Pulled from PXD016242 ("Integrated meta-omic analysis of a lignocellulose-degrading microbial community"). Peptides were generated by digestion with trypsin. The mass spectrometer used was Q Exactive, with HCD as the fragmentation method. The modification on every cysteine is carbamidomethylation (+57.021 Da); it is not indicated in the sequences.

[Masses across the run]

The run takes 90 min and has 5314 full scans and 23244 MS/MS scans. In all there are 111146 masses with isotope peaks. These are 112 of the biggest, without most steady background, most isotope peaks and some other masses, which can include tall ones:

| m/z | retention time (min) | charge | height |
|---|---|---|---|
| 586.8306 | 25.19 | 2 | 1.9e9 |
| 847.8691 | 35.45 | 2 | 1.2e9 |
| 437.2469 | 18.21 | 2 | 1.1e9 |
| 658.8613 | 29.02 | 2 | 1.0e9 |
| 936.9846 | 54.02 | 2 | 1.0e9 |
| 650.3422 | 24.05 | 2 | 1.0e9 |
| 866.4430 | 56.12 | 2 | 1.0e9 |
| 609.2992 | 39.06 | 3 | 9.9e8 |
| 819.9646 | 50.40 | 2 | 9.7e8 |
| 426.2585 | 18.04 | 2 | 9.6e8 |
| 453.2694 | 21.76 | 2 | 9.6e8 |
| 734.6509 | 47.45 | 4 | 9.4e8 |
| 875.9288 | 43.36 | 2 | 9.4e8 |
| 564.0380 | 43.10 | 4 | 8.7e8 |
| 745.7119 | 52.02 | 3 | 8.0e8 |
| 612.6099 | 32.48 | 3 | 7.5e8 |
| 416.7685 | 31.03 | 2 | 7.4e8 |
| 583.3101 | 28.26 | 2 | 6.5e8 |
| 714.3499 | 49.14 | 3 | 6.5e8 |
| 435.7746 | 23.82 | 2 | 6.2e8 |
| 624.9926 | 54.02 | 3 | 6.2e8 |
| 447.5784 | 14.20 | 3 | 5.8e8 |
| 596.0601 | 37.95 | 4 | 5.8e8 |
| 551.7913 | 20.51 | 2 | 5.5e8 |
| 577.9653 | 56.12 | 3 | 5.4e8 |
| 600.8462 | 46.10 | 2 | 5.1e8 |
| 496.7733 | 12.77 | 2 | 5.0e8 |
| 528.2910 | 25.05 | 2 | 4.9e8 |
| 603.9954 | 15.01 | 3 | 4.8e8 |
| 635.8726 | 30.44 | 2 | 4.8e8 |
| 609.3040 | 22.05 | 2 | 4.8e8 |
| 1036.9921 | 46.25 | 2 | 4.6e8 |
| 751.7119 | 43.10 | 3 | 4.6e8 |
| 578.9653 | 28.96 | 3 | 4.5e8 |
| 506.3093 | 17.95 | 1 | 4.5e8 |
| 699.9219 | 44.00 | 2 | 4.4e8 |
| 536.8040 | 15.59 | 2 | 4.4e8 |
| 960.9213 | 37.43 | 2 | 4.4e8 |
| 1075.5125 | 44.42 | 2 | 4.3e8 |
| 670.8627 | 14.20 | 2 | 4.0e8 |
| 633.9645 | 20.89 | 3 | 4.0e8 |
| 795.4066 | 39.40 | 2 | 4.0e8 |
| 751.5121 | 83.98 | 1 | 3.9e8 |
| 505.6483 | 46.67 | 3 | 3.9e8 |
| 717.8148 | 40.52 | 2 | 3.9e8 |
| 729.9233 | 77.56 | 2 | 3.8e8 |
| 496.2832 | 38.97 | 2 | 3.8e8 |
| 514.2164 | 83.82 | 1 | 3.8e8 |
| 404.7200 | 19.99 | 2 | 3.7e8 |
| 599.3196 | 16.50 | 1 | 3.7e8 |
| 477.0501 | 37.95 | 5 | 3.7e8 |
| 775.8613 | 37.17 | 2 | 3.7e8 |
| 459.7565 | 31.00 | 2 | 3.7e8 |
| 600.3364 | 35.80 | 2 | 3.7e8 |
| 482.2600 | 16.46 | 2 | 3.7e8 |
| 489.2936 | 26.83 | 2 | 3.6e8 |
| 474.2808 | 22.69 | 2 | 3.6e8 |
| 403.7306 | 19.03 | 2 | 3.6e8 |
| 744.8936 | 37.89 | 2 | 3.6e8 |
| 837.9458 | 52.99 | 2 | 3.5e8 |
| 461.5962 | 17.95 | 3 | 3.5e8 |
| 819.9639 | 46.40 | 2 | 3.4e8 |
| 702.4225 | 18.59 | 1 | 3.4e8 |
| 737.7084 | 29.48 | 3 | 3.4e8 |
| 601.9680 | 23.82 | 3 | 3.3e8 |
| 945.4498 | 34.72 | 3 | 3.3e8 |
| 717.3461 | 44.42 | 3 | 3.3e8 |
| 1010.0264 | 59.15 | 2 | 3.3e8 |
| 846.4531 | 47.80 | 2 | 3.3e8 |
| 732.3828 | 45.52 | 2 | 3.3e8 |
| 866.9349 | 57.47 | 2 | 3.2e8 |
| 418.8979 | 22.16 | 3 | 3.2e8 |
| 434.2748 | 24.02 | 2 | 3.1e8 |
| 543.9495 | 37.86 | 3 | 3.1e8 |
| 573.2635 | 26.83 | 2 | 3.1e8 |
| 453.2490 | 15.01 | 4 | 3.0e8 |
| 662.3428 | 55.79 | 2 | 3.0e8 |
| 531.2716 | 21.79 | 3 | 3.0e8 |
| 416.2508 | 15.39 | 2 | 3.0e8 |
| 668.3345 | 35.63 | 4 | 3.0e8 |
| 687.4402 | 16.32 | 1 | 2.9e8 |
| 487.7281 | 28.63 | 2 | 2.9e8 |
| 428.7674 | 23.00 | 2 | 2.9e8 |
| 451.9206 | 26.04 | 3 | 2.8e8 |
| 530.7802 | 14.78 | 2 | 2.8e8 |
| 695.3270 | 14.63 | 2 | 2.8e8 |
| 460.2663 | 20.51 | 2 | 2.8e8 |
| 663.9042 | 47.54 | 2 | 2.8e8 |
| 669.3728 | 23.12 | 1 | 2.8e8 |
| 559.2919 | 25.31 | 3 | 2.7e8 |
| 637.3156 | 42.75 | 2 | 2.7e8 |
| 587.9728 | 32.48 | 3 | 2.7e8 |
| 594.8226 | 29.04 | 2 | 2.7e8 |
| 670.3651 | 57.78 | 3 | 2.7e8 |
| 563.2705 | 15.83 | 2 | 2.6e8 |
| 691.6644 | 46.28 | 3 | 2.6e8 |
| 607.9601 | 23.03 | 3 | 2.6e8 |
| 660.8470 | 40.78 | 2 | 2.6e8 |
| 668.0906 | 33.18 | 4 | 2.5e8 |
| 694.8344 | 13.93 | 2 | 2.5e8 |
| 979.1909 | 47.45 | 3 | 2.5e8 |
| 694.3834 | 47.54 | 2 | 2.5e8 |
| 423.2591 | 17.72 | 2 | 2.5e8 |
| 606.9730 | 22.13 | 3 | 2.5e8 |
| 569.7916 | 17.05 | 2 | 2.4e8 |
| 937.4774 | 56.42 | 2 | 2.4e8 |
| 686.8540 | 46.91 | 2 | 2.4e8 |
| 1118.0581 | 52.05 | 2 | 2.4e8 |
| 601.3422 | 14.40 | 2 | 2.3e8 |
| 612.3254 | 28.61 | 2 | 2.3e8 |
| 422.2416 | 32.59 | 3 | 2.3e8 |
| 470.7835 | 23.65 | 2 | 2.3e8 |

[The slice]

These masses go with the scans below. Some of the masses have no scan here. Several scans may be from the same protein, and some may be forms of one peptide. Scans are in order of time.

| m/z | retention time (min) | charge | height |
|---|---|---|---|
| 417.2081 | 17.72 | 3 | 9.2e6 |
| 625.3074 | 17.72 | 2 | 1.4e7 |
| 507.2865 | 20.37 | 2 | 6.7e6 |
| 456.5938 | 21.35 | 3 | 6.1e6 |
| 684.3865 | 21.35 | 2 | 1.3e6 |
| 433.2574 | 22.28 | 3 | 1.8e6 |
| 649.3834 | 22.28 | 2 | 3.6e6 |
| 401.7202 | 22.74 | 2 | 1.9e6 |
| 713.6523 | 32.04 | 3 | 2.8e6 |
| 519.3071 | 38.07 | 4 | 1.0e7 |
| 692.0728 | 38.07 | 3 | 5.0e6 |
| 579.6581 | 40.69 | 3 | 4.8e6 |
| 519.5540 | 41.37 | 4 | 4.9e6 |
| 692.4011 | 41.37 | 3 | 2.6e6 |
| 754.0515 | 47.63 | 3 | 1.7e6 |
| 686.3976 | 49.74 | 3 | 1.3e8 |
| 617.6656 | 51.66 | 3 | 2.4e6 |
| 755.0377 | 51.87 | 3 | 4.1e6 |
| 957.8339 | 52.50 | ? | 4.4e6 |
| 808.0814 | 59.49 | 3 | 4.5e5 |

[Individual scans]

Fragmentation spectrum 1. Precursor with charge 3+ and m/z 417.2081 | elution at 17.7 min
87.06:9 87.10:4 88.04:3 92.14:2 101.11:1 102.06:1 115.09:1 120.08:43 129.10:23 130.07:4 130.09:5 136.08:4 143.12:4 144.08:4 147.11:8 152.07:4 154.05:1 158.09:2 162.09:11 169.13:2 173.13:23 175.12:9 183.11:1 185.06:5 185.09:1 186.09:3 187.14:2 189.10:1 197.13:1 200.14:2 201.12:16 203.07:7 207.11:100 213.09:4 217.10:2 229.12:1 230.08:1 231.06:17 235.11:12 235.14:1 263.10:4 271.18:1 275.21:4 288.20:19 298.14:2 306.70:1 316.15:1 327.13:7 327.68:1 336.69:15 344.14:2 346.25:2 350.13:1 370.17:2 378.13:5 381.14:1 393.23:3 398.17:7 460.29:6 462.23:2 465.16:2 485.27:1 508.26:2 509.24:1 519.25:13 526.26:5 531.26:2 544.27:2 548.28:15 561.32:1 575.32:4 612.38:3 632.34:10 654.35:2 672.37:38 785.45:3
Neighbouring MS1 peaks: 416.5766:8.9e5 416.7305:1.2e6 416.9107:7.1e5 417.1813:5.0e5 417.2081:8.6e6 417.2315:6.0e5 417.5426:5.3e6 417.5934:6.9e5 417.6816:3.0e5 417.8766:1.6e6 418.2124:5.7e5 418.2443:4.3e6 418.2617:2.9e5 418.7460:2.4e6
Sequences that fit:
* SFDDLPDNAKK, probability 0.99
Source protein: Adenylosuccinate synthetase (purA, A3DK09, Acetivibrio thermocellus)
Fragment assignments: 87.06 -> imm(N) | 88.04 -> imm(D) | 101.11 -> imm(K) | 120.08 -> imm(F) | 129.10 -> y1-H2O | 130.09 -> y1-NH3 | 147.11 -> y1 | 158.09 -> internal NA-CO | 185.09 -> internal PD-CO | 186.09 -> internal NA | 200.14 -> internal AK | 201.12 -> internal DL-CO | 203.07 -> internal DD-CO | 207.11 -> a2 | 213.09 -> internal PD | 217.10 -> b2-H2O | 229.12 -> internal DL | 230.08 -> internal DN | 231.06 -> internal DD | 235.11 -> b2 | 263.10 -> internal FD | 275.21 -> y2 | 327.13 -> internal PDN | 327.68 -> y6-H2O^2 | 336.69 -> y6^2 | 344.14 -> internal DDL | 346.25 -> y3 | 350.13 -> b3 | 378.13 -> internal FDD | 393.23 -> y7^2 | 398.17 -> internal PDNA | 460.29 -> y4 | 465.16 -> b4 | 508.26 -> y9^2 | 526.26 -> internal PDNAK | 575.32 -> y5 | 654.35 -> y6-H2O | 672.37 -> y6 | 785.45 -> y7

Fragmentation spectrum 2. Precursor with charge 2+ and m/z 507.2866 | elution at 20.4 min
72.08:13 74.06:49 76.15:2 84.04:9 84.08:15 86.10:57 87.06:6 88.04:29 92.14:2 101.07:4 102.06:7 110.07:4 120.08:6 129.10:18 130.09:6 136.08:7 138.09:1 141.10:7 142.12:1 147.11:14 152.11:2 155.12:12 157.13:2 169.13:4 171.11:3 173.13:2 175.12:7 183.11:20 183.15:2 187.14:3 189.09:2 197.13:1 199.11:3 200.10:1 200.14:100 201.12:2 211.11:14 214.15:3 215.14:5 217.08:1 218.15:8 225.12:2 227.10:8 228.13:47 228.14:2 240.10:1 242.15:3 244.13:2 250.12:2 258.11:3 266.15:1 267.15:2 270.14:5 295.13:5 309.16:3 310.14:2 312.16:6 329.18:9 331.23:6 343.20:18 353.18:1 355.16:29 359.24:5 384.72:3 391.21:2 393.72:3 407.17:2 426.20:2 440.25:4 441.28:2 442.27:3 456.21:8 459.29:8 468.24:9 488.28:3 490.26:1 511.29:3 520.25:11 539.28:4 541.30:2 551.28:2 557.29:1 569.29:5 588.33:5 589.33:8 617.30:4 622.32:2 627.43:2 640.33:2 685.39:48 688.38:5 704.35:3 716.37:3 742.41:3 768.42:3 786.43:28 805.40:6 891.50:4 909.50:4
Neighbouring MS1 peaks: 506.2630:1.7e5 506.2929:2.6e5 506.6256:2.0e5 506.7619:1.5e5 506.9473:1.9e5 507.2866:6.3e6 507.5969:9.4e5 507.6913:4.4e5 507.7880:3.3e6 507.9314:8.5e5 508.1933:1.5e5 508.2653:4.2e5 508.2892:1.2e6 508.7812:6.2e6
Sequences that fit: unknown

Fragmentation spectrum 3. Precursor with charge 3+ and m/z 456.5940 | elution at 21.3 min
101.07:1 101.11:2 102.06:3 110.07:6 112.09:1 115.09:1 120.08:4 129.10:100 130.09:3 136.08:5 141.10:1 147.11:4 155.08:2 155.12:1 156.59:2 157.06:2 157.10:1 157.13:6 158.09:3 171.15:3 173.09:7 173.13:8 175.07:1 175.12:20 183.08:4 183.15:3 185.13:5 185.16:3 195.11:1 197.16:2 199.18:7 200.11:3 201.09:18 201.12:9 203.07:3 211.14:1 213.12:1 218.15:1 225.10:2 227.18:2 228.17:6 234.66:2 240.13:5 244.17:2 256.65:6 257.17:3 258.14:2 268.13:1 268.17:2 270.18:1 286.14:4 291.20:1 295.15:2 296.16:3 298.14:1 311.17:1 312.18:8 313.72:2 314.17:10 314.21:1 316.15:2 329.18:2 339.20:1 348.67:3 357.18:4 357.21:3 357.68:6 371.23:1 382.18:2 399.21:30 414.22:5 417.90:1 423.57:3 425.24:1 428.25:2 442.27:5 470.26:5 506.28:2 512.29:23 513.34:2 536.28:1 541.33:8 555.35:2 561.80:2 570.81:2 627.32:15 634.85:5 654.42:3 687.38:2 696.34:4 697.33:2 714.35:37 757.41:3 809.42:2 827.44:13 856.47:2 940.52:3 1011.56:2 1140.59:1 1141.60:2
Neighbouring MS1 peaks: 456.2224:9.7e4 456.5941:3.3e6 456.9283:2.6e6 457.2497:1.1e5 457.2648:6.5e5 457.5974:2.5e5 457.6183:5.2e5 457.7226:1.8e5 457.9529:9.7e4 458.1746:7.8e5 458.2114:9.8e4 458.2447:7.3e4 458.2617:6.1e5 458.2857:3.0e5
Sequences that fit:
* VKEALLSDLSHR, probability 0.99
Source protein: Serine hydroxymethyltransferase (glyA, O27433, Methanothermobacter thermautotrophicus)
Fragment assignments: 101.11 -> imm(K) | 102.06 -> imm(E) | 110.07 -> imm(H) | 112.09 -> imm(R-NH3) | 156.59 -> y2^2 | 157.13 -> internal AL-CO | 158.09 -> y1-NH3 | 173.09 -> internal EA-CO | 173.13 -> internal LS-CO | 175.07 -> internal SD-CO | 175.12 -> y1 | 183.08 -> internal EA-H2O | 185.13 -> internal AL | 199.18 -> internal LL-CO | 200.11 -> y3^2 | 201.09 -> internal EA | 201.12 -> internal LS | 203.07 -> internal SD | 211.14 -> b2-NH3 | 225.10 -> internal SH | 227.18 -> internal LL | 228.17 -> b2 | 240.13 -> internal KE-H2O | 256.65 -> y4^2 | 258.14 -> internal KE | 295.15 -> y2-NH3 | 296.16 -> internal EAL-H2O | 298.14 -> internal LSD-H2O | 311.17 -> internal KEA-H2O | 312.18 -> y2 | 314.17 -> internal EAL | 316.15 -> internal LSD | 329.18 -> internal KEA | 339.20 -> b3-H2O | 348.67 -> y6-H2O^2 | 357.21 -> b3 | 357.68 -> y6^2 | 371.23 -> b7^2 | 382.18 -> y3-NH3 | 399.21 -> y3 | 414.22 -> y7^2 | 423.57 -> y11^3 | 428.25 -> b4 | 442.27 -> internal KEAL | 506.28 -> y9^2 | 512.29 -> y4 | 513.34 -> a5 | 541.33 -> b5 | 561.80 -> y10-H2O^2 | 570.81 -> y10^2 | 627.32 -> y5 | 634.85 -> y11^2 | 654.42 -> b6 | 696.34 -> y6-H2O | 714.35 -> y6 | 809.42 -> y7-H2O | 827.44 -> y7 | 856.47 -> b8 | 940.52 -> y8 | 1011.56 -> y9 | 1140.59 -> y10 | 1141.60 -> y10+i

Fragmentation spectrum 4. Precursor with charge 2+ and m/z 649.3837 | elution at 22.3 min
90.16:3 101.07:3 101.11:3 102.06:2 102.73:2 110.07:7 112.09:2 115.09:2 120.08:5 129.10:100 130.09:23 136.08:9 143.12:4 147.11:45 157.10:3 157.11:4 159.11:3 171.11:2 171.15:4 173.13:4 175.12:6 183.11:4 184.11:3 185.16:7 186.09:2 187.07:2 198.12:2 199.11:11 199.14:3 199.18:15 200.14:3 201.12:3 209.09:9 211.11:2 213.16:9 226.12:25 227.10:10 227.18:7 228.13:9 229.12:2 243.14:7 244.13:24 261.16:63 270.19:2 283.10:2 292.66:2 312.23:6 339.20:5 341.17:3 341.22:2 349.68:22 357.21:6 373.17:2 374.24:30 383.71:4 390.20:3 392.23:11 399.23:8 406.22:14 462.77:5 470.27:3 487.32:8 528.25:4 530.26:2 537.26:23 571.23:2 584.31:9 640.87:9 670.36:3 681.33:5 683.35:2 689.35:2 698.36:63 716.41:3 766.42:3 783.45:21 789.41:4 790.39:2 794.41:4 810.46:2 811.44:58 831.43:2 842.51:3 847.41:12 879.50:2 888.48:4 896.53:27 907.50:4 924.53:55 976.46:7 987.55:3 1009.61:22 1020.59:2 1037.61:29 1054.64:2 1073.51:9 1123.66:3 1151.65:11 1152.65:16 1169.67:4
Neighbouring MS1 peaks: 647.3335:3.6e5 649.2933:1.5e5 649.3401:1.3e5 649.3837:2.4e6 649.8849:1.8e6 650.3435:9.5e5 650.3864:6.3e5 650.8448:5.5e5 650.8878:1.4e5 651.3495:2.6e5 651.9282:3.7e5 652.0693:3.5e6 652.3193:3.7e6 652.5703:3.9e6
Sequences that fit:
* RLEANNIILNK, probability 0.99
Source protein: Serine hydroxymethyltransferase (glyA, O27433, Methanothermobacter thermautotrophicus)
Fragment assignments: 101.11 -> imm(K) | 102.06 -> imm(E) | 112.09 -> imm(R-NH3) | 129.10 -> y1-H2O | 130.09 -> y1-NH3 | 147.11 -> y1 | 186.09 -> internal AN | 199.18 -> internal II-CO | 200.14 -> internal NI-CO | 227.18 -> internal II | 228.13 -> internal NI | 243.14 -> y2-H2O | 244.13 -> y2-NH3 | 261.16 -> y2 | 270.19 -> b2 | 292.66 -> b5^2 | 341.17 -> b6-NH3^2 | 341.22 -> internal NII | 349.68 -> b6^2 | 357.21 -> y3-NH3 | 374.24 -> y3 | 399.23 -> b3 | 406.22 -> b7^2 | 462.77 -> b8^2 | 470.27 -> b4 | 487.32 -> y4 | 584.31 -> b5 | 640.87 -> parent-NH3^2 | 670.36 -> a6 | 681.33 -> b6-NH3 | 698.36 -> b6 | 783.45 -> a7 | 794.41 -> b7-NH3 | 811.44 -> b7 | 896.53 -> a8 | 907.50 -> b8-NH3 | 924.53 -> b8 | 1009.61 -> a9 | 1020.59 -> b9-NH3 | 1037.61 -> b9 | 1123.66 -> a10 | 1151.65 -> b10

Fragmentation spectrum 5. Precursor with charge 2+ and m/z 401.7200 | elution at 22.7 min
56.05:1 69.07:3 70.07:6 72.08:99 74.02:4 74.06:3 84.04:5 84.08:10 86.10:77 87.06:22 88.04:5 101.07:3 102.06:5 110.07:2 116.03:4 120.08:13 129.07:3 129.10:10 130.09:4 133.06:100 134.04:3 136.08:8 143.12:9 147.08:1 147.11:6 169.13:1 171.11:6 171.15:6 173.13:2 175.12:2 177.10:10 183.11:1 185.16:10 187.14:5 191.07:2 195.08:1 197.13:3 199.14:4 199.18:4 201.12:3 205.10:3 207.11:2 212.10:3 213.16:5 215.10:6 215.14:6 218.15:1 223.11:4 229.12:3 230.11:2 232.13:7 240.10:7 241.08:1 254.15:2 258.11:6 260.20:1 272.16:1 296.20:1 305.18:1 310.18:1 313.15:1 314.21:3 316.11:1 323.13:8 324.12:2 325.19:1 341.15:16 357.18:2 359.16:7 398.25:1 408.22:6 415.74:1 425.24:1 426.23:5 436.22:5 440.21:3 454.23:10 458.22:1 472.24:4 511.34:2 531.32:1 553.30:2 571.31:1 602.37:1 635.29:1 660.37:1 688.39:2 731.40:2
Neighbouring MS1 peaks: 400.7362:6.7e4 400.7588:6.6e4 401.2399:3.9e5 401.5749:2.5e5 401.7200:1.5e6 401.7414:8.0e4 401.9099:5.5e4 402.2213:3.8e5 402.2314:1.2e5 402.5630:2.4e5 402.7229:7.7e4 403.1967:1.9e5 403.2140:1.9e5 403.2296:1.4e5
Sequences that fit:
* EQTIVVN, probability 0.50
* anything else, probability 0.50
Source protein: Adenylosuccinate synthetase (purA, A3DK09, Acetivibrio thermocellus), if the peptide is right
Fragment assignments: 72.08 -> imm(V) | 74.06 -> imm(T) | 84.04 -> imm(E-H2O) | 86.10 -> imm(L/I) | 87.06 -> imm(N) | 101.07 -> imm(Q) | 102.06 -> a1 | 116.03 -> y1-NH3 | 133.06 -> y1 | 171.15 -> internal VV-CO | 185.16 -> internal IV-CO | 187.14 -> internal TI-CO | 197.13 -> internal TI-H2O | 199.14 -> internal VV | 213.16 -> internal IV | 215.10 -> y2-NH3 | 215.14 -> internal TI | 230.11 -> a2 | 232.13 -> y2 | 240.10 -> b2-H2O | 241.08 -> b2-NH3 | 258.11 -> b2 | 296.20 -> internal TIV-H2O | 314.21 -> internal TIV | 341.15 -> b3-H2O | 359.16 -> b3 | 454.23 -> b4-H2O | 472.24 -> b4 | 553.30 -> b5-H2O | 571.31 -> b5

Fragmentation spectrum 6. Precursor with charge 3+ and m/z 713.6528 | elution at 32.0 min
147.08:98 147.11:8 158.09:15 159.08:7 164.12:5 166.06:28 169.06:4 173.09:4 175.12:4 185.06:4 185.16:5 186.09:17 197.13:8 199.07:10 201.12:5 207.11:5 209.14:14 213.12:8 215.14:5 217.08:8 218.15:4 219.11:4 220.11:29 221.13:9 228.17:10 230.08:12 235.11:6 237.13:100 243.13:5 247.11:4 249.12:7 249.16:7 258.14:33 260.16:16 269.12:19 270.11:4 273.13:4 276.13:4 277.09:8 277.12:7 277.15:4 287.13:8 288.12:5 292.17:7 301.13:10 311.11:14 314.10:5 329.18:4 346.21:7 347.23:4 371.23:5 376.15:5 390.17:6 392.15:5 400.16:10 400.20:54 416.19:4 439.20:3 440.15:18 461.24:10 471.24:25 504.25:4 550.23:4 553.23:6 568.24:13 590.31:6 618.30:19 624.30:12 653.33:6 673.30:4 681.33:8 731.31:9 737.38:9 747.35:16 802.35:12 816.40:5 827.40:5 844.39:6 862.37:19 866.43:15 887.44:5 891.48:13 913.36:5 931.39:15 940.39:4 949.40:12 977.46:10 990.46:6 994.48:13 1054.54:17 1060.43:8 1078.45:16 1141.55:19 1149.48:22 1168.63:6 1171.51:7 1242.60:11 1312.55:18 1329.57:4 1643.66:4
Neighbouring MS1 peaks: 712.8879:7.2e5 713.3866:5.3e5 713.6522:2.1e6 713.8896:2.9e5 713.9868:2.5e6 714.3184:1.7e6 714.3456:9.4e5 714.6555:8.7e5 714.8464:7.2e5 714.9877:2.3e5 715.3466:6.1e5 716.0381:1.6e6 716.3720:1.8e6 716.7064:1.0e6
Sequences that fit:
* VHYAFEDSEAYKYM(+15.99)EIQ, probability 0.99
Source protein: Serine hydroxymethyltransferase (glyA, O27433, Methanothermobacter thermautotrophicus)
Fragment assignments: 147.08 -> y1 | 199.07 -> internal SE-H2O | 207.11 -> internal YA-CO | 209.14 -> a2 | 217.08 -> internal SE | 219.11 -> internal AF | 235.11 -> internal YA | 237.13 -> b2 | 243.13 -> y2-NH3 | 249.12 -> internal FE-CO | 260.16 -> y2 | 270.11 -> internal SEA-H2O | 273.13 -> internal HY-CO | 277.09 -> internal M(+15.99)E | 277.12 -> internal FE | 288.12 -> internal SEA | 292.17 -> internal YK | 301.13 -> internal HY | 311.11 -> internal YM(+15.99) | 390.17 -> internal M(+15.99)EI | 392.15 -> internal FED | 400.20 -> b3 | 439.20 -> internal KYM(+15.99) | 440.15 -> internal YM(+15.99)E | 471.24 -> b4 | 553.23 -> internal YM(+15.99)EI | 568.24 -> internal KYM(+15.99)E | 590.31 -> a5 | 618.30 -> b5 | 747.35 -> b6 | 827.40 -> y6 | 862.37 -> b7 | 931.39 -> b8-H2O | 940.39 -> b15^2 | 949.40 -> b8 | 990.46 -> y7 | 1060.43 -> b9-H2O | 1078.45 -> b9 | 1149.48 -> b10 | 1312.55 -> b11

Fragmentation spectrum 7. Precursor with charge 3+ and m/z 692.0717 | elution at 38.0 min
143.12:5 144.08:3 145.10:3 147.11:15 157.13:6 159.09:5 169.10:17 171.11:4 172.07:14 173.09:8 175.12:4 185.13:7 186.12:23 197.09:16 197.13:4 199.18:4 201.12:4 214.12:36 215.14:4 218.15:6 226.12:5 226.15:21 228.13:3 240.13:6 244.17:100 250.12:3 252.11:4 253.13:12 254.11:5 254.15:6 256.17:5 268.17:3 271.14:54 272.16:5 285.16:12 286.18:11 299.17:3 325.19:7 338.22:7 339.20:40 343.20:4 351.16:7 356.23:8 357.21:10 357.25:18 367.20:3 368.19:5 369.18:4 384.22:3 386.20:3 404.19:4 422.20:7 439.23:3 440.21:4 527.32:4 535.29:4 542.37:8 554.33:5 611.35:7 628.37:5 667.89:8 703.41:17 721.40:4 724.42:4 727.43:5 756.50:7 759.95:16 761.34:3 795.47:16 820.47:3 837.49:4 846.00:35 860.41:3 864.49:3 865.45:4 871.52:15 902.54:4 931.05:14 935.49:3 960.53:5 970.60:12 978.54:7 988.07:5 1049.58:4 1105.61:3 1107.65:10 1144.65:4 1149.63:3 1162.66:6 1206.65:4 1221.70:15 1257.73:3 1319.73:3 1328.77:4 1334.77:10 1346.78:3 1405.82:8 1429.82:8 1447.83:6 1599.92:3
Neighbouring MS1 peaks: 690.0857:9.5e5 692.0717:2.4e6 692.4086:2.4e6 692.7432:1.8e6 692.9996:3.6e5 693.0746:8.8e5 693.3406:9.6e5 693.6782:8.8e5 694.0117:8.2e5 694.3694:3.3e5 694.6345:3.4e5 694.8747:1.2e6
Sequences that fit:
* VNGLTALAINHVDTIGKLPK, probability 0.99
Source protein: Adenylosuccinate synthetase (purA, A3DK09, Acetivibrio thermocellus)
Fragment assignments: 143.12 -> internal GL-CO | 144.08 -> internal NG-CO | 145.10 -> internal TA-CO | 147.11 -> y1 | 157.13 -> internal AL-CO | 171.11 -> internal GL | 172.07 -> internal NG | 173.09 -> internal TA | 185.13 -> internal AL | 186.12 -> a2 | 197.09 -> b2-NH3 | 197.13 -> internal LT-H2O | 214.12 -> b2 | 215.14 -> internal LT | 226.15 -> y2-H2O | 228.13 -> internal IN | 244.17 -> y2 | 252.11 -> internal NH | 253.13 -> b3-H2O | 254.11 -> b3-NH3 | 254.15 -> internal GLT-H2O | 256.17 -> internal ALA | 268.17 -> internal LTA-H2O | 271.14 -> b3 | 272.16 -> internal GLT | 285.16 -> internal NGL | 286.18 -> internal LTA | 299.17 -> internal AIN | 343.20 -> internal GLTA | 356.23 -> a4 | 357.21 -> internal TALA | 357.25 -> y3 | 367.20 -> b4-NH3 | 384.22 -> b4 | 386.20 -> internal NGLT | 542.37 -> y5 | 554.33 -> y10^2 | 611.35 -> y11^2 | 667.89 -> y12^2 | 703.41 -> y13^2 | 756.50 -> y7 | 759.95 -> y14^2 | 795.47 -> y15^2 | 837.49 -> y16-NH3^2 | 846.00 -> y16^2 | 871.52 -> y8 | 902.54 -> y17^2 | 931.05 -> y18^2 | 970.60 -> y9 | 988.07 -> y19^2 | 1107.65 -> y10 | 1221.70 -> y11 | 1334.77 -> y12 | 1405.82 -> y13

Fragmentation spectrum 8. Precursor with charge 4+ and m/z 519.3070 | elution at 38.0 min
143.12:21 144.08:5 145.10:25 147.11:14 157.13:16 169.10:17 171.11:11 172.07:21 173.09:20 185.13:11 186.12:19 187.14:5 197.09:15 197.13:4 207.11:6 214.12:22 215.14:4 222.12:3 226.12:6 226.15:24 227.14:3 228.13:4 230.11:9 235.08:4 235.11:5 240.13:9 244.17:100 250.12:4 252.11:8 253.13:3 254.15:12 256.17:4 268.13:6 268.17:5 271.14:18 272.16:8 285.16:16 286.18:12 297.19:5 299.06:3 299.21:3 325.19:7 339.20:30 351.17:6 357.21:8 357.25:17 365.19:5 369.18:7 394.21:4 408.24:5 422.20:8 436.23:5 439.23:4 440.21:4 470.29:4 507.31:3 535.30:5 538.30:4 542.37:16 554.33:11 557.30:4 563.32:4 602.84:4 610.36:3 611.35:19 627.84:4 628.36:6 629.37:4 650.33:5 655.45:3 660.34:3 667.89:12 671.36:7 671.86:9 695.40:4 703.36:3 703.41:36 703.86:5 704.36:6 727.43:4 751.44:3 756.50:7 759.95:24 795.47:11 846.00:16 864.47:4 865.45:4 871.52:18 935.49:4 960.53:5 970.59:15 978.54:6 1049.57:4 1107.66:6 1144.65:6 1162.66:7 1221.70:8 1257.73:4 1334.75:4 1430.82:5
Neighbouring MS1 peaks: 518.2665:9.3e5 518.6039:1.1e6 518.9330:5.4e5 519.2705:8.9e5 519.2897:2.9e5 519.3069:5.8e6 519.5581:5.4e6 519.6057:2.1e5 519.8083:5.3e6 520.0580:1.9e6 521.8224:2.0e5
Same neutral mass as scan 7, in a different charge state and at about the same time. Shared peaks include that scan's y10^2, y11, y11^2, y12^2, y13^2, y14^2, y15^2 and y16^2.
Sequences that fit:
* VNGLTALAINHVDTIGKLPK, probability 0.99
Source protein: Adenylosuccinate synthetase (purA, A3DK09, Acetivibrio thermocellus)
Fragment assignments: 143.12 -> internal GL-CO | 144.08 -> internal NG-CO | 145.10 -> internal TA-CO | 147.11 -> y1 | 157.13 -> internal AL-CO | 171.11 -> internal GL | 172.07 -> internal NG | 173.09 -> internal TA | 185.13 -> internal AL | 186.12 -> a2 | 187.14 -> internal LT-CO | 197.09 -> b2-NH3 | 197.13 -> internal LT-H2O | 214.12 -> b2 | 215.14 -> internal LT | 226.15 -> y2-H2O | 227.14 -> y2-NH3 | 228.13 -> internal IN | 244.17 -> y2 | 252.11 -> internal NH | 253.13 -> b3-H2O | 254.15 -> internal GLT-H2O | 256.17 -> internal ALA | 268.17 -> internal LTA-H2O | 271.14 -> b3 | 272.16 -> internal GLT | 285.16 -> internal NGL | 286.18 -> internal LTA | 299.21 -> internal IGK | 357.21 -> internal TALA | 357.25 -> y3 | 365.19 -> internal INH | 436.23 -> internal AINH | 538.30 -> b6-H2O | 542.37 -> y5 | 554.33 -> y10^2 | 602.84 -> y11-NH3^2 | 611.35 -> y11^2 | 655.45 -> y6 | 667.89 -> y12^2 | 703.41 -> y13^2 | 751.44 -> y14-NH3^2 | 756.50 -> y7 | 759.95 -> y14^2 | 795.47 -> y15^2 | 846.00 -> y16^2 | 871.52 -> y8 | 970.59 -> y9 | 1107.66 -> y10 | 1221.70 -> y11

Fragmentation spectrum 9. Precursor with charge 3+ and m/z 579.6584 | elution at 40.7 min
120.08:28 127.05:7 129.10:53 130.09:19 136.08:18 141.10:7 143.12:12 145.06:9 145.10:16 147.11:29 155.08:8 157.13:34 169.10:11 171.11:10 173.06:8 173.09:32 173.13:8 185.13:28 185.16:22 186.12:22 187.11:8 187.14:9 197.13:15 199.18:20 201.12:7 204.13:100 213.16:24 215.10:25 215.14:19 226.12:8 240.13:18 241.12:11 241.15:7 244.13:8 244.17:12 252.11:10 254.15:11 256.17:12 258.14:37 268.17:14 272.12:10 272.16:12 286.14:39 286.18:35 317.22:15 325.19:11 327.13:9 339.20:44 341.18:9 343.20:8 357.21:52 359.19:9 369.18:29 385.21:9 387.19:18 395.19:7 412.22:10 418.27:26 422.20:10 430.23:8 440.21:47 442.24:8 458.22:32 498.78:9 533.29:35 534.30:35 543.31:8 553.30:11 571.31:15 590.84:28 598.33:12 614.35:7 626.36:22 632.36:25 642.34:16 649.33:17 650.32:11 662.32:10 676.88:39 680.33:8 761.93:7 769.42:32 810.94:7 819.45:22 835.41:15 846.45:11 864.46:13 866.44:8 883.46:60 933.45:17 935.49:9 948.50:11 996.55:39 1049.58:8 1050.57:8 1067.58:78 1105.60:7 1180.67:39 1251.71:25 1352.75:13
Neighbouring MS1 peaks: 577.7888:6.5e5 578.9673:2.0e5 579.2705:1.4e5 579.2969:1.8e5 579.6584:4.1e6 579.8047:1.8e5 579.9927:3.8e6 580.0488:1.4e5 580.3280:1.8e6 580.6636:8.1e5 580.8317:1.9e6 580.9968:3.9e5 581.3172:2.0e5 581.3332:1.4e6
Sequences that fit:
* VN(+0.98)GLTALAINHVDTIGK, probability 0.99
Source protein: Adenylosuccinate synthetase (purA, A3DK09, Acetivibrio thermocellus)
Fragment assignments: 129.10 -> y1-H2O | 130.09 -> y1-NH3 | 143.12 -> internal GL-CO | 145.06 -> internal N(+0.98)G-CO | 145.10 -> internal TA-CO | 147.11 -> y1 | 155.08 -> internal TA-H2O | 157.13 -> internal AL-CO | 171.11 -> internal GL | 173.06 -> internal N(+0.98)G | 173.09 -> internal TA | 185.13 -> internal AL | 186.12 -> y2-H2O | 187.11 -> a2 | 187.14 -> internal LT-CO | 197.13 -> internal LT-H2O | 201.12 -> y4-NH3^2 | 204.13 -> y2 | 215.10 -> b2 | 215.14 -> internal LT | 244.13 -> a3 | 252.11 -> internal NH | 254.15 -> internal GLT-H2O | 256.17 -> internal ALA | 258.14 -> y5-H2O^2 | 268.17 -> internal LTA-H2O | 272.12 -> b3 | 272.16 -> internal GLT | 286.14 -> internal N(+0.98)GL | 286.18 -> internal LTA | 317.22 -> y3 | 343.20 -> internal GLTA | 357.21 -> a4 | 385.21 -> b4 | 387.19 -> internal N(+0.98)GLT | 418.27 -> y4 | 442.24 -> y8^2 | 498.78 -> y9^2 | 533.29 -> y5 | 534.30 -> y10^2 | 553.30 -> b11^2 | 590.84 -> y11^2 | 614.35 -> y6-H2O | 626.36 -> y12^2 | 632.36 -> y6 | 676.88 -> y13^2 | 761.93 -> y15^2 | 769.42 -> y7 | 810.94 -> y16-NH3^2 | 819.45 -> y16^2 | 866.44 -> y8-NH3 | 883.46 -> y8 | 996.55 -> y9 | 1049.58 -> y10-H2O | 1050.57 -> y10-NH3 | 1067.58 -> y10 | 1105.60 -> b11 | 1180.67 -> y11 | 1251.71 -> y12 | 1352.75 -> y13

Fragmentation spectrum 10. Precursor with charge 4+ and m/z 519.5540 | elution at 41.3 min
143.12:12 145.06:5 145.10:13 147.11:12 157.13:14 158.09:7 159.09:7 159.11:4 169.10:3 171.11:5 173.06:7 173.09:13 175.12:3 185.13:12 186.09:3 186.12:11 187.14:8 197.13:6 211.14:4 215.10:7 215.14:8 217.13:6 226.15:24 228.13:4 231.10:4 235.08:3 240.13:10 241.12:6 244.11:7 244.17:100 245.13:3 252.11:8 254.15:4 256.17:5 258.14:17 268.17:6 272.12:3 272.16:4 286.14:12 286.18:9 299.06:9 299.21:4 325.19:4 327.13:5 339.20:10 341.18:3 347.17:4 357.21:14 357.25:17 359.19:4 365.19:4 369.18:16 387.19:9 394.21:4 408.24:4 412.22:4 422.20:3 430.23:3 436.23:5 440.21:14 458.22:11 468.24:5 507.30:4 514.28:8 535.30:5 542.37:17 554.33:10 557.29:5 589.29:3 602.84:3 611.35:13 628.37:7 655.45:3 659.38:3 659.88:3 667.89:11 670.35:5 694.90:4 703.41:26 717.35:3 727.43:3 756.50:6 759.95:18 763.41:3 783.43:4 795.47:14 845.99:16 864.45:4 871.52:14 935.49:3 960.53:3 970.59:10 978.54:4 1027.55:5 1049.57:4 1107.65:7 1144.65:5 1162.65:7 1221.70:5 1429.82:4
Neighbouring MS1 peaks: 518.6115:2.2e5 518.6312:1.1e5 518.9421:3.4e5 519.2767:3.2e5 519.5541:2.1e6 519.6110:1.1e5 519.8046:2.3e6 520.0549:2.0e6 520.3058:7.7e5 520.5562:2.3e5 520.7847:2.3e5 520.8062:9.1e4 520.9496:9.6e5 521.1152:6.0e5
Against scan 8, the neutral mass is about 0.99 Da heavier. Recurring here: scan 8's y10^2, y11, y11^2, y12^2, y13^2, y14^2, y15^2 and y16^2. Shifted by that mass: scan 8's b2 to 215.10, b3 to 272.12.
Sequences that fit:
* VN(+0.98)GLTALAINHVDTIGKLPK, probability 0.98
Source protein: Adenylosuccinate synthetase (purA, A3DK09, Acetivibrio thermocellus)
Fragment assignments: 147.11 -> y1 | 215.10 -> b2 | 226.15 -> y2-H2O | 244.17 -> y2 | 254.15 -> internal GLT-H2O | 256.17 -> internal ALA | 268.17 -> internal LTA-H2O | 272.12 -> b3 | 272.16 -> internal GLT | 286.14 -> internal N(+0.98)GL | 286.18 -> internal LTA | 299.21 -> internal IGK | 357.21 -> internal TALA | 357.25 -> y3 | 365.19 -> internal INH | 387.19 -> internal N(+0.98)GLT | 436.23 -> internal AINH | 468.24 -> b5-H2O | 542.37 -> y5 | 554.33 -> y10^2 | 557.29 -> b6 | 602.84 -> b12^2 | 611.35 -> y11^2 | 655.45 -> y6 | 659.38 -> y19^3 | 667.89 -> y12^2 | 694.90 -> y13-NH3^2 | 703.41 -> y13^2 | 756.50 -> y7 | 759.95 -> y14^2 | 795.47 -> y15^2 | 845.99 -> y16^2 | 871.52 -> y8 | 970.59 -> y9 | 1107.65 -> y10 | 1221.70 -> y11

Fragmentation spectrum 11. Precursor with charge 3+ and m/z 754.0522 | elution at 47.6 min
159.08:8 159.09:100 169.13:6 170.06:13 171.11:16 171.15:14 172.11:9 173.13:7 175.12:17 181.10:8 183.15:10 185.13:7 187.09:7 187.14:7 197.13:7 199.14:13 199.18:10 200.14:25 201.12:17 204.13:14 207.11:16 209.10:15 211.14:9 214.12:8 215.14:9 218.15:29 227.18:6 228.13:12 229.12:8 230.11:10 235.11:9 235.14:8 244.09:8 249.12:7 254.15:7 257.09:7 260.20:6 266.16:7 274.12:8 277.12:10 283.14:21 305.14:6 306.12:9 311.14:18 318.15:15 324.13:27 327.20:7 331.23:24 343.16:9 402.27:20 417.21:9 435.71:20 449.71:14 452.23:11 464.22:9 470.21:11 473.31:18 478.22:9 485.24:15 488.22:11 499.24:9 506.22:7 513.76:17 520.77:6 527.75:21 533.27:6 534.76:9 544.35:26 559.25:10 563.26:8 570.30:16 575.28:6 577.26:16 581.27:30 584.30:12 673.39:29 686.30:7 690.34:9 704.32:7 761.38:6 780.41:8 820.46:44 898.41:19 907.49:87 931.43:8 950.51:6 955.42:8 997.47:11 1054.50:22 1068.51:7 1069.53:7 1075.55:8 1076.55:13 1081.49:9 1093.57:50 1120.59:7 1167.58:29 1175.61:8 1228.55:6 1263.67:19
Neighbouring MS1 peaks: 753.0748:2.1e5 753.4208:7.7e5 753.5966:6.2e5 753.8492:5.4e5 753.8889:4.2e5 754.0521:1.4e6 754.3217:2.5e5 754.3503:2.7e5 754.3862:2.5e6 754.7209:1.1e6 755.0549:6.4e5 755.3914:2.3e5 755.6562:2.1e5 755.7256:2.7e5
Sequences that fit: unknown

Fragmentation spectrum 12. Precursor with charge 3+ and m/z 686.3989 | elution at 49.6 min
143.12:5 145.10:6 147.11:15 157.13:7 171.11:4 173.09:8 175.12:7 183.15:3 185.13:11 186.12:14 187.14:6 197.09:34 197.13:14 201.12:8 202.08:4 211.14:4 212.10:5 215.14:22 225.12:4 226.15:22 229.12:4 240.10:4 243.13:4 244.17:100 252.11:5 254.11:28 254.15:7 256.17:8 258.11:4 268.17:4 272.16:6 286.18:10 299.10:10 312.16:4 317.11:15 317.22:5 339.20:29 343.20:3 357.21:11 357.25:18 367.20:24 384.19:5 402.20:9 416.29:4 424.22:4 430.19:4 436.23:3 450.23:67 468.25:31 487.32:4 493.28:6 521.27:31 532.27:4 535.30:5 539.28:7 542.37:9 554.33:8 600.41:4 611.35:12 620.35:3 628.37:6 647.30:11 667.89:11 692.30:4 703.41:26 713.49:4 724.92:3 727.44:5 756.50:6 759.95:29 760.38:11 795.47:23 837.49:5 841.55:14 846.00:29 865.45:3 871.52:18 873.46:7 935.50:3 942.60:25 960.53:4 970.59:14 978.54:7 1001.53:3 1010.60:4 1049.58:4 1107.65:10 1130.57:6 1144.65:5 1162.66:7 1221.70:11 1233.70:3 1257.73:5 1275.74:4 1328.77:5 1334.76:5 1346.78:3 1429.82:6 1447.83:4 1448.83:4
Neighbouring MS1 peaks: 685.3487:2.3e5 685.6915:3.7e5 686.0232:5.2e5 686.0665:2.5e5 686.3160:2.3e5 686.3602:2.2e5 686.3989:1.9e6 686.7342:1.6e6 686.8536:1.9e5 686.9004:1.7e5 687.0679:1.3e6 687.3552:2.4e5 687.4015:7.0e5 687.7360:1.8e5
Compared with scan 7, the neutral mass is about 17.02 Da lighter. The peaks in common include that scan's y10^2, y11, y11^2, y12^2, y13^2, y14^2, y15^2 and y16^2. Shifted by that mass: that scan's b3 to 254.11, b4 to 367.20.
Sequences that fit:
* VN(-17.03)GLTALAINHVDTIGKLPK, probability 0.75
* anything else, probability 0.25
Source protein: Adenylosuccinate synthetase (purA, A3DK09, Acetivibrio thermocellus), if the peptide is right
Fragment assignments: 143.12 -> internal GL-CO | 145.10 -> internal TA-CO | 147.11 -> y1 | 157.13 -> internal AL-CO | 171.11 -> internal GL | 173.09 -> internal TA | 183.15 -> internal LP-CO | 185.13 -> internal AL | 186.12 -> internal GK | 187.14 -> internal LT-CO | 197.09 -> b2 | 197.13 -> internal LT-H2O | 211.14 -> internal LP | 215.14 -> internal LT | 226.15 -> y2-H2O | 244.17 -> y2 | 252.11 -> internal NH | 254.11 -> b3 | 254.15 -> internal GLT-H2O | 256.17 -> internal ALA | 268.17 -> internal LTA-H2O | 272.16 -> internal GLT | 286.18 -> internal LTA | 339.20 -> a4 | 343.20 -> internal GLTA | 357.21 -> internal TALA | 357.25 -> y3 | 367.20 -> b4 | 436.23 -> internal AINH | 450.23 -> b5-H2O | 468.25 -> b5 | 521.27 -> b6-H2O | 535.30 -> b11-H2O^2 | 539.28 -> b6 | 542.37 -> y5 | 554.33 -> y10^2 | 611.35 -> y11^2 | 667.89 -> y12^2 | 703.41 -> y13^2 | 756.50 -> y7 | 759.95 -> y14^2 | 795.47 -> y15^2 | 837.49 -> y16-NH3^2 | 846.00 -> y16^2 | 871.52 -> y8 | 970.59 -> y9 | 1107.65 -> y10 | 1221.70 -> y11

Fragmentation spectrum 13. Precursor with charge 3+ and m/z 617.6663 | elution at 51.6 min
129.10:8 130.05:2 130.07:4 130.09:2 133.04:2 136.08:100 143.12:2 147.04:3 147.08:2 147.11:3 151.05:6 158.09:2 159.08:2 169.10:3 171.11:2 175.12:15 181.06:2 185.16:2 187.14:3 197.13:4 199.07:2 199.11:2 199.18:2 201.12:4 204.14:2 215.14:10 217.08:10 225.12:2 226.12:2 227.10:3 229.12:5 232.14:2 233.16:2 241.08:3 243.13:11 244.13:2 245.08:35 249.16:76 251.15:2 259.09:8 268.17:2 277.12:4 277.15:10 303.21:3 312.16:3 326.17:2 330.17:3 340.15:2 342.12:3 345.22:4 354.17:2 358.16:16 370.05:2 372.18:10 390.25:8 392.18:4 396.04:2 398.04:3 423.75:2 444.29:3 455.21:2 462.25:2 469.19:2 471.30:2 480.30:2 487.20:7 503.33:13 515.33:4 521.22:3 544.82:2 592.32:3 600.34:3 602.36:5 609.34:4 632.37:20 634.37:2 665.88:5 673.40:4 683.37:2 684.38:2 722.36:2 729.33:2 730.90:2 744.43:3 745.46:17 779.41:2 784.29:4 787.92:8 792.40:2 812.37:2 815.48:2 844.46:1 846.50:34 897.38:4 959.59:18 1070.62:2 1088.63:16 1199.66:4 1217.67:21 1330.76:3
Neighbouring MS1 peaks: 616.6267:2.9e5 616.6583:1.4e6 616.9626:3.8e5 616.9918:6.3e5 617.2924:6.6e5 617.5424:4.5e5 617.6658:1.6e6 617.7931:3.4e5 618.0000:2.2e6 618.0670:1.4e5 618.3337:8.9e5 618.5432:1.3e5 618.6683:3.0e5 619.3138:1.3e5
Sequences that fit:
* YIDEIEELTIELSKR, probability 0.99
Source protein: Serine hydroxymethyltransferase (glyA, O27433, Methanothermobacter thermautotrophicus)
Fragment assignments: 136.08 -> imm(Y) | 158.09 -> y1-NH3 | 175.12 -> y1 | 187.14 -> internal LT-CO | 197.13 -> internal LT-H2O | 201.12 -> internal LS | 215.14 -> internal LT | 217.08 -> internal DE-CO | 225.12 -> internal EI-H2O | 229.12 -> internal ID | 241.08 -> internal EE-H2O | 243.13 -> internal EI | 245.08 -> internal DE | 249.16 -> a2 | 259.09 -> internal EE | 277.15 -> b2 | 303.21 -> y2 | 312.16 -> internal ELS-H2O | 330.17 -> internal ELS | 340.15 -> internal IDE-H2O | 354.17 -> internal EIE-H2O | 358.16 -> internal IDE | 372.18 -> internal EIE | 390.25 -> y3 | 392.18 -> b3 | 423.75 -> y7^2 | 480.30 -> y8^2 | 487.20 -> internal DEIE | 503.33 -> y4 | 521.22 -> b4 | 544.82 -> y9^2 | 600.34 -> y10-H2O^2 | 609.34 -> y10^2 | 632.37 -> y5 | 665.88 -> y11^2 | 745.46 -> y6 | 779.41 -> y13-NH3^2 | 787.92 -> y13^2 | 844.46 -> y14^2 | 846.50 -> y7 | 959.59 -> y8 | 1070.62 -> y9-H2O | 1088.63 -> y9 | 1199.66 -> y10-H2O | 1217.67 -> y10 | 1330.76 -> y11

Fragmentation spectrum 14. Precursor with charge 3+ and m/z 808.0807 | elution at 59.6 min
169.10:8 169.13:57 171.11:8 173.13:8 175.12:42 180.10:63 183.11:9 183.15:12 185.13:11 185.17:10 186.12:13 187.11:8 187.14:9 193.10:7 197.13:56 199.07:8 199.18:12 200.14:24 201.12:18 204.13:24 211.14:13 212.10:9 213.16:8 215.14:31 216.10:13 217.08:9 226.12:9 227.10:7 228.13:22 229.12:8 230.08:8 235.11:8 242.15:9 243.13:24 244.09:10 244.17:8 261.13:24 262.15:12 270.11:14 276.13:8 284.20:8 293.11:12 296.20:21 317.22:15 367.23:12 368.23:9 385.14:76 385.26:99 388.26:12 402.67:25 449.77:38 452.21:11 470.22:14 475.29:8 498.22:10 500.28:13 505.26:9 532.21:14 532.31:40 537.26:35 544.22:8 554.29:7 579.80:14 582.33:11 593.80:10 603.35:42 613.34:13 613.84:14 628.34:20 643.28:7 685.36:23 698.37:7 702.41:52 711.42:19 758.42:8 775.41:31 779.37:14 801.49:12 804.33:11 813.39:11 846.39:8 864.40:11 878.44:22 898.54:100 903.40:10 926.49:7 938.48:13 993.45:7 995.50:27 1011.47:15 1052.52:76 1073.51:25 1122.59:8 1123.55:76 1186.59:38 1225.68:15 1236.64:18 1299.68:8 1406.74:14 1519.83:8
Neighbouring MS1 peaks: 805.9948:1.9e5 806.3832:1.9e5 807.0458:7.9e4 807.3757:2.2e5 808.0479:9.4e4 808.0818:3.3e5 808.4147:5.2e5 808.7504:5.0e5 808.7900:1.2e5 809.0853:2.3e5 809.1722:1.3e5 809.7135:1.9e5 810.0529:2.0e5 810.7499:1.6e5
Sequences that fit:
* IM(+15.99)YDGAHVLGLIAGGYFQDPLR, probability 0.99
Source protein: Serine hydroxymethyltransferase (glyA, O27433, Methanothermobacter thermautotrophicus)
Fragment assignments: 175.12 -> y1 | 197.13 -> b2-CH4SO | 242.15 -> internal IAG | 244.09 -> internal DGA | 261.13 -> b2 | 284.20 -> internal LGL | 368.23 -> y3-NH3 | 385.26 -> y3 | 402.67 -> b7^2 | 452.21 -> b8^2 | 500.28 -> y4 | 537.26 -> b10^2 | 593.80 -> b11^2 | 628.34 -> y5 | 775.41 -> y6 | 804.33 -> b7 | 903.40 -> b8 | 938.48 -> y7 | 995.50 -> y8 | 1052.52 -> y9 | 1073.51 -> b10 | 1122.59 -> b11-CH4SO | 1123.55 -> y10 | 1186.59 -> b11 | 1236.64 -> y11 | 1299.68 -> b12 | 1406.74 -> y13 | 1519.83 -> y14

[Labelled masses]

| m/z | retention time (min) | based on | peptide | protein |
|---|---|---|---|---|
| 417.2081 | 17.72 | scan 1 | SFDDLPDNAKK | purA |
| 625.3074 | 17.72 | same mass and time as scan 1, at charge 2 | SFDDLPDNAKK | purA |
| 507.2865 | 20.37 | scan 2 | no label | - |
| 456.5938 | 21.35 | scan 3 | VKEALLSDLSHR | glyA |
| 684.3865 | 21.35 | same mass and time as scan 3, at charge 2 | VKEALLSDLSHR | glyA |
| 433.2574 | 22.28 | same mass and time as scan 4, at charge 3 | RLEANNIILNK | glyA |
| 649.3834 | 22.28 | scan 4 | RLEANNIILNK | glyA |
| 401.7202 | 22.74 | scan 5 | EQTIVVN (only a guess) | purA, if the peptide is right |
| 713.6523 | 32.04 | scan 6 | VHYAFEDSEAYKYM(+15.99)EIQ | glyA |
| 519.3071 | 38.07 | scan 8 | VNGLTALAINHVDTIGKLPK | purA |
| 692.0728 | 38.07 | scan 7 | VNGLTALAINHVDTIGKLPK | purA |
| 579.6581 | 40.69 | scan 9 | VN(+0.98)GLTALAINHVDTIGK | purA |
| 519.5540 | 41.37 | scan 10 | VN(+0.98)GLTALAINHVDTIGKLPK | purA |
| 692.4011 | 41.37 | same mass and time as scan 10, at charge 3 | VN(+0.98)GLTALAINHVDTIGKLPK | purA |
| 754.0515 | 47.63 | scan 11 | no label | - |
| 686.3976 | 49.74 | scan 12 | VN(-17.03)GLTALAINHVDTIGKLPK (uncertain) | purA, if the peptide is right |
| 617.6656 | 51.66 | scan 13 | YIDEIEELTIELSKR | glyA |
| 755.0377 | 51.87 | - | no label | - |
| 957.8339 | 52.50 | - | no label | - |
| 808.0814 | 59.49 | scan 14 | IM(+15.99)YDGAHVLGLIAGGYFQDPLR | glyA |

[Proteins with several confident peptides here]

- Scans 1, 7, 8, 9 and 10: 3 peptides of Adenylosuccinate synthetase (purA, A3DK09, Acetivibrio thermocellus). These scans cover residues 320-339 and 385-395 of its 424 residues. Scans 5 and 12 may belong here too.
- Scans 3, 4, 6, 13 and 14: 5 peptides of Serine hydroxymethyltransferase (glyA, O27433, Methanothermobacter thermautotrophicus). These scans cover residues 39-50, 66-80, 194-215, 332-342 and 407-423 of its 423 residues.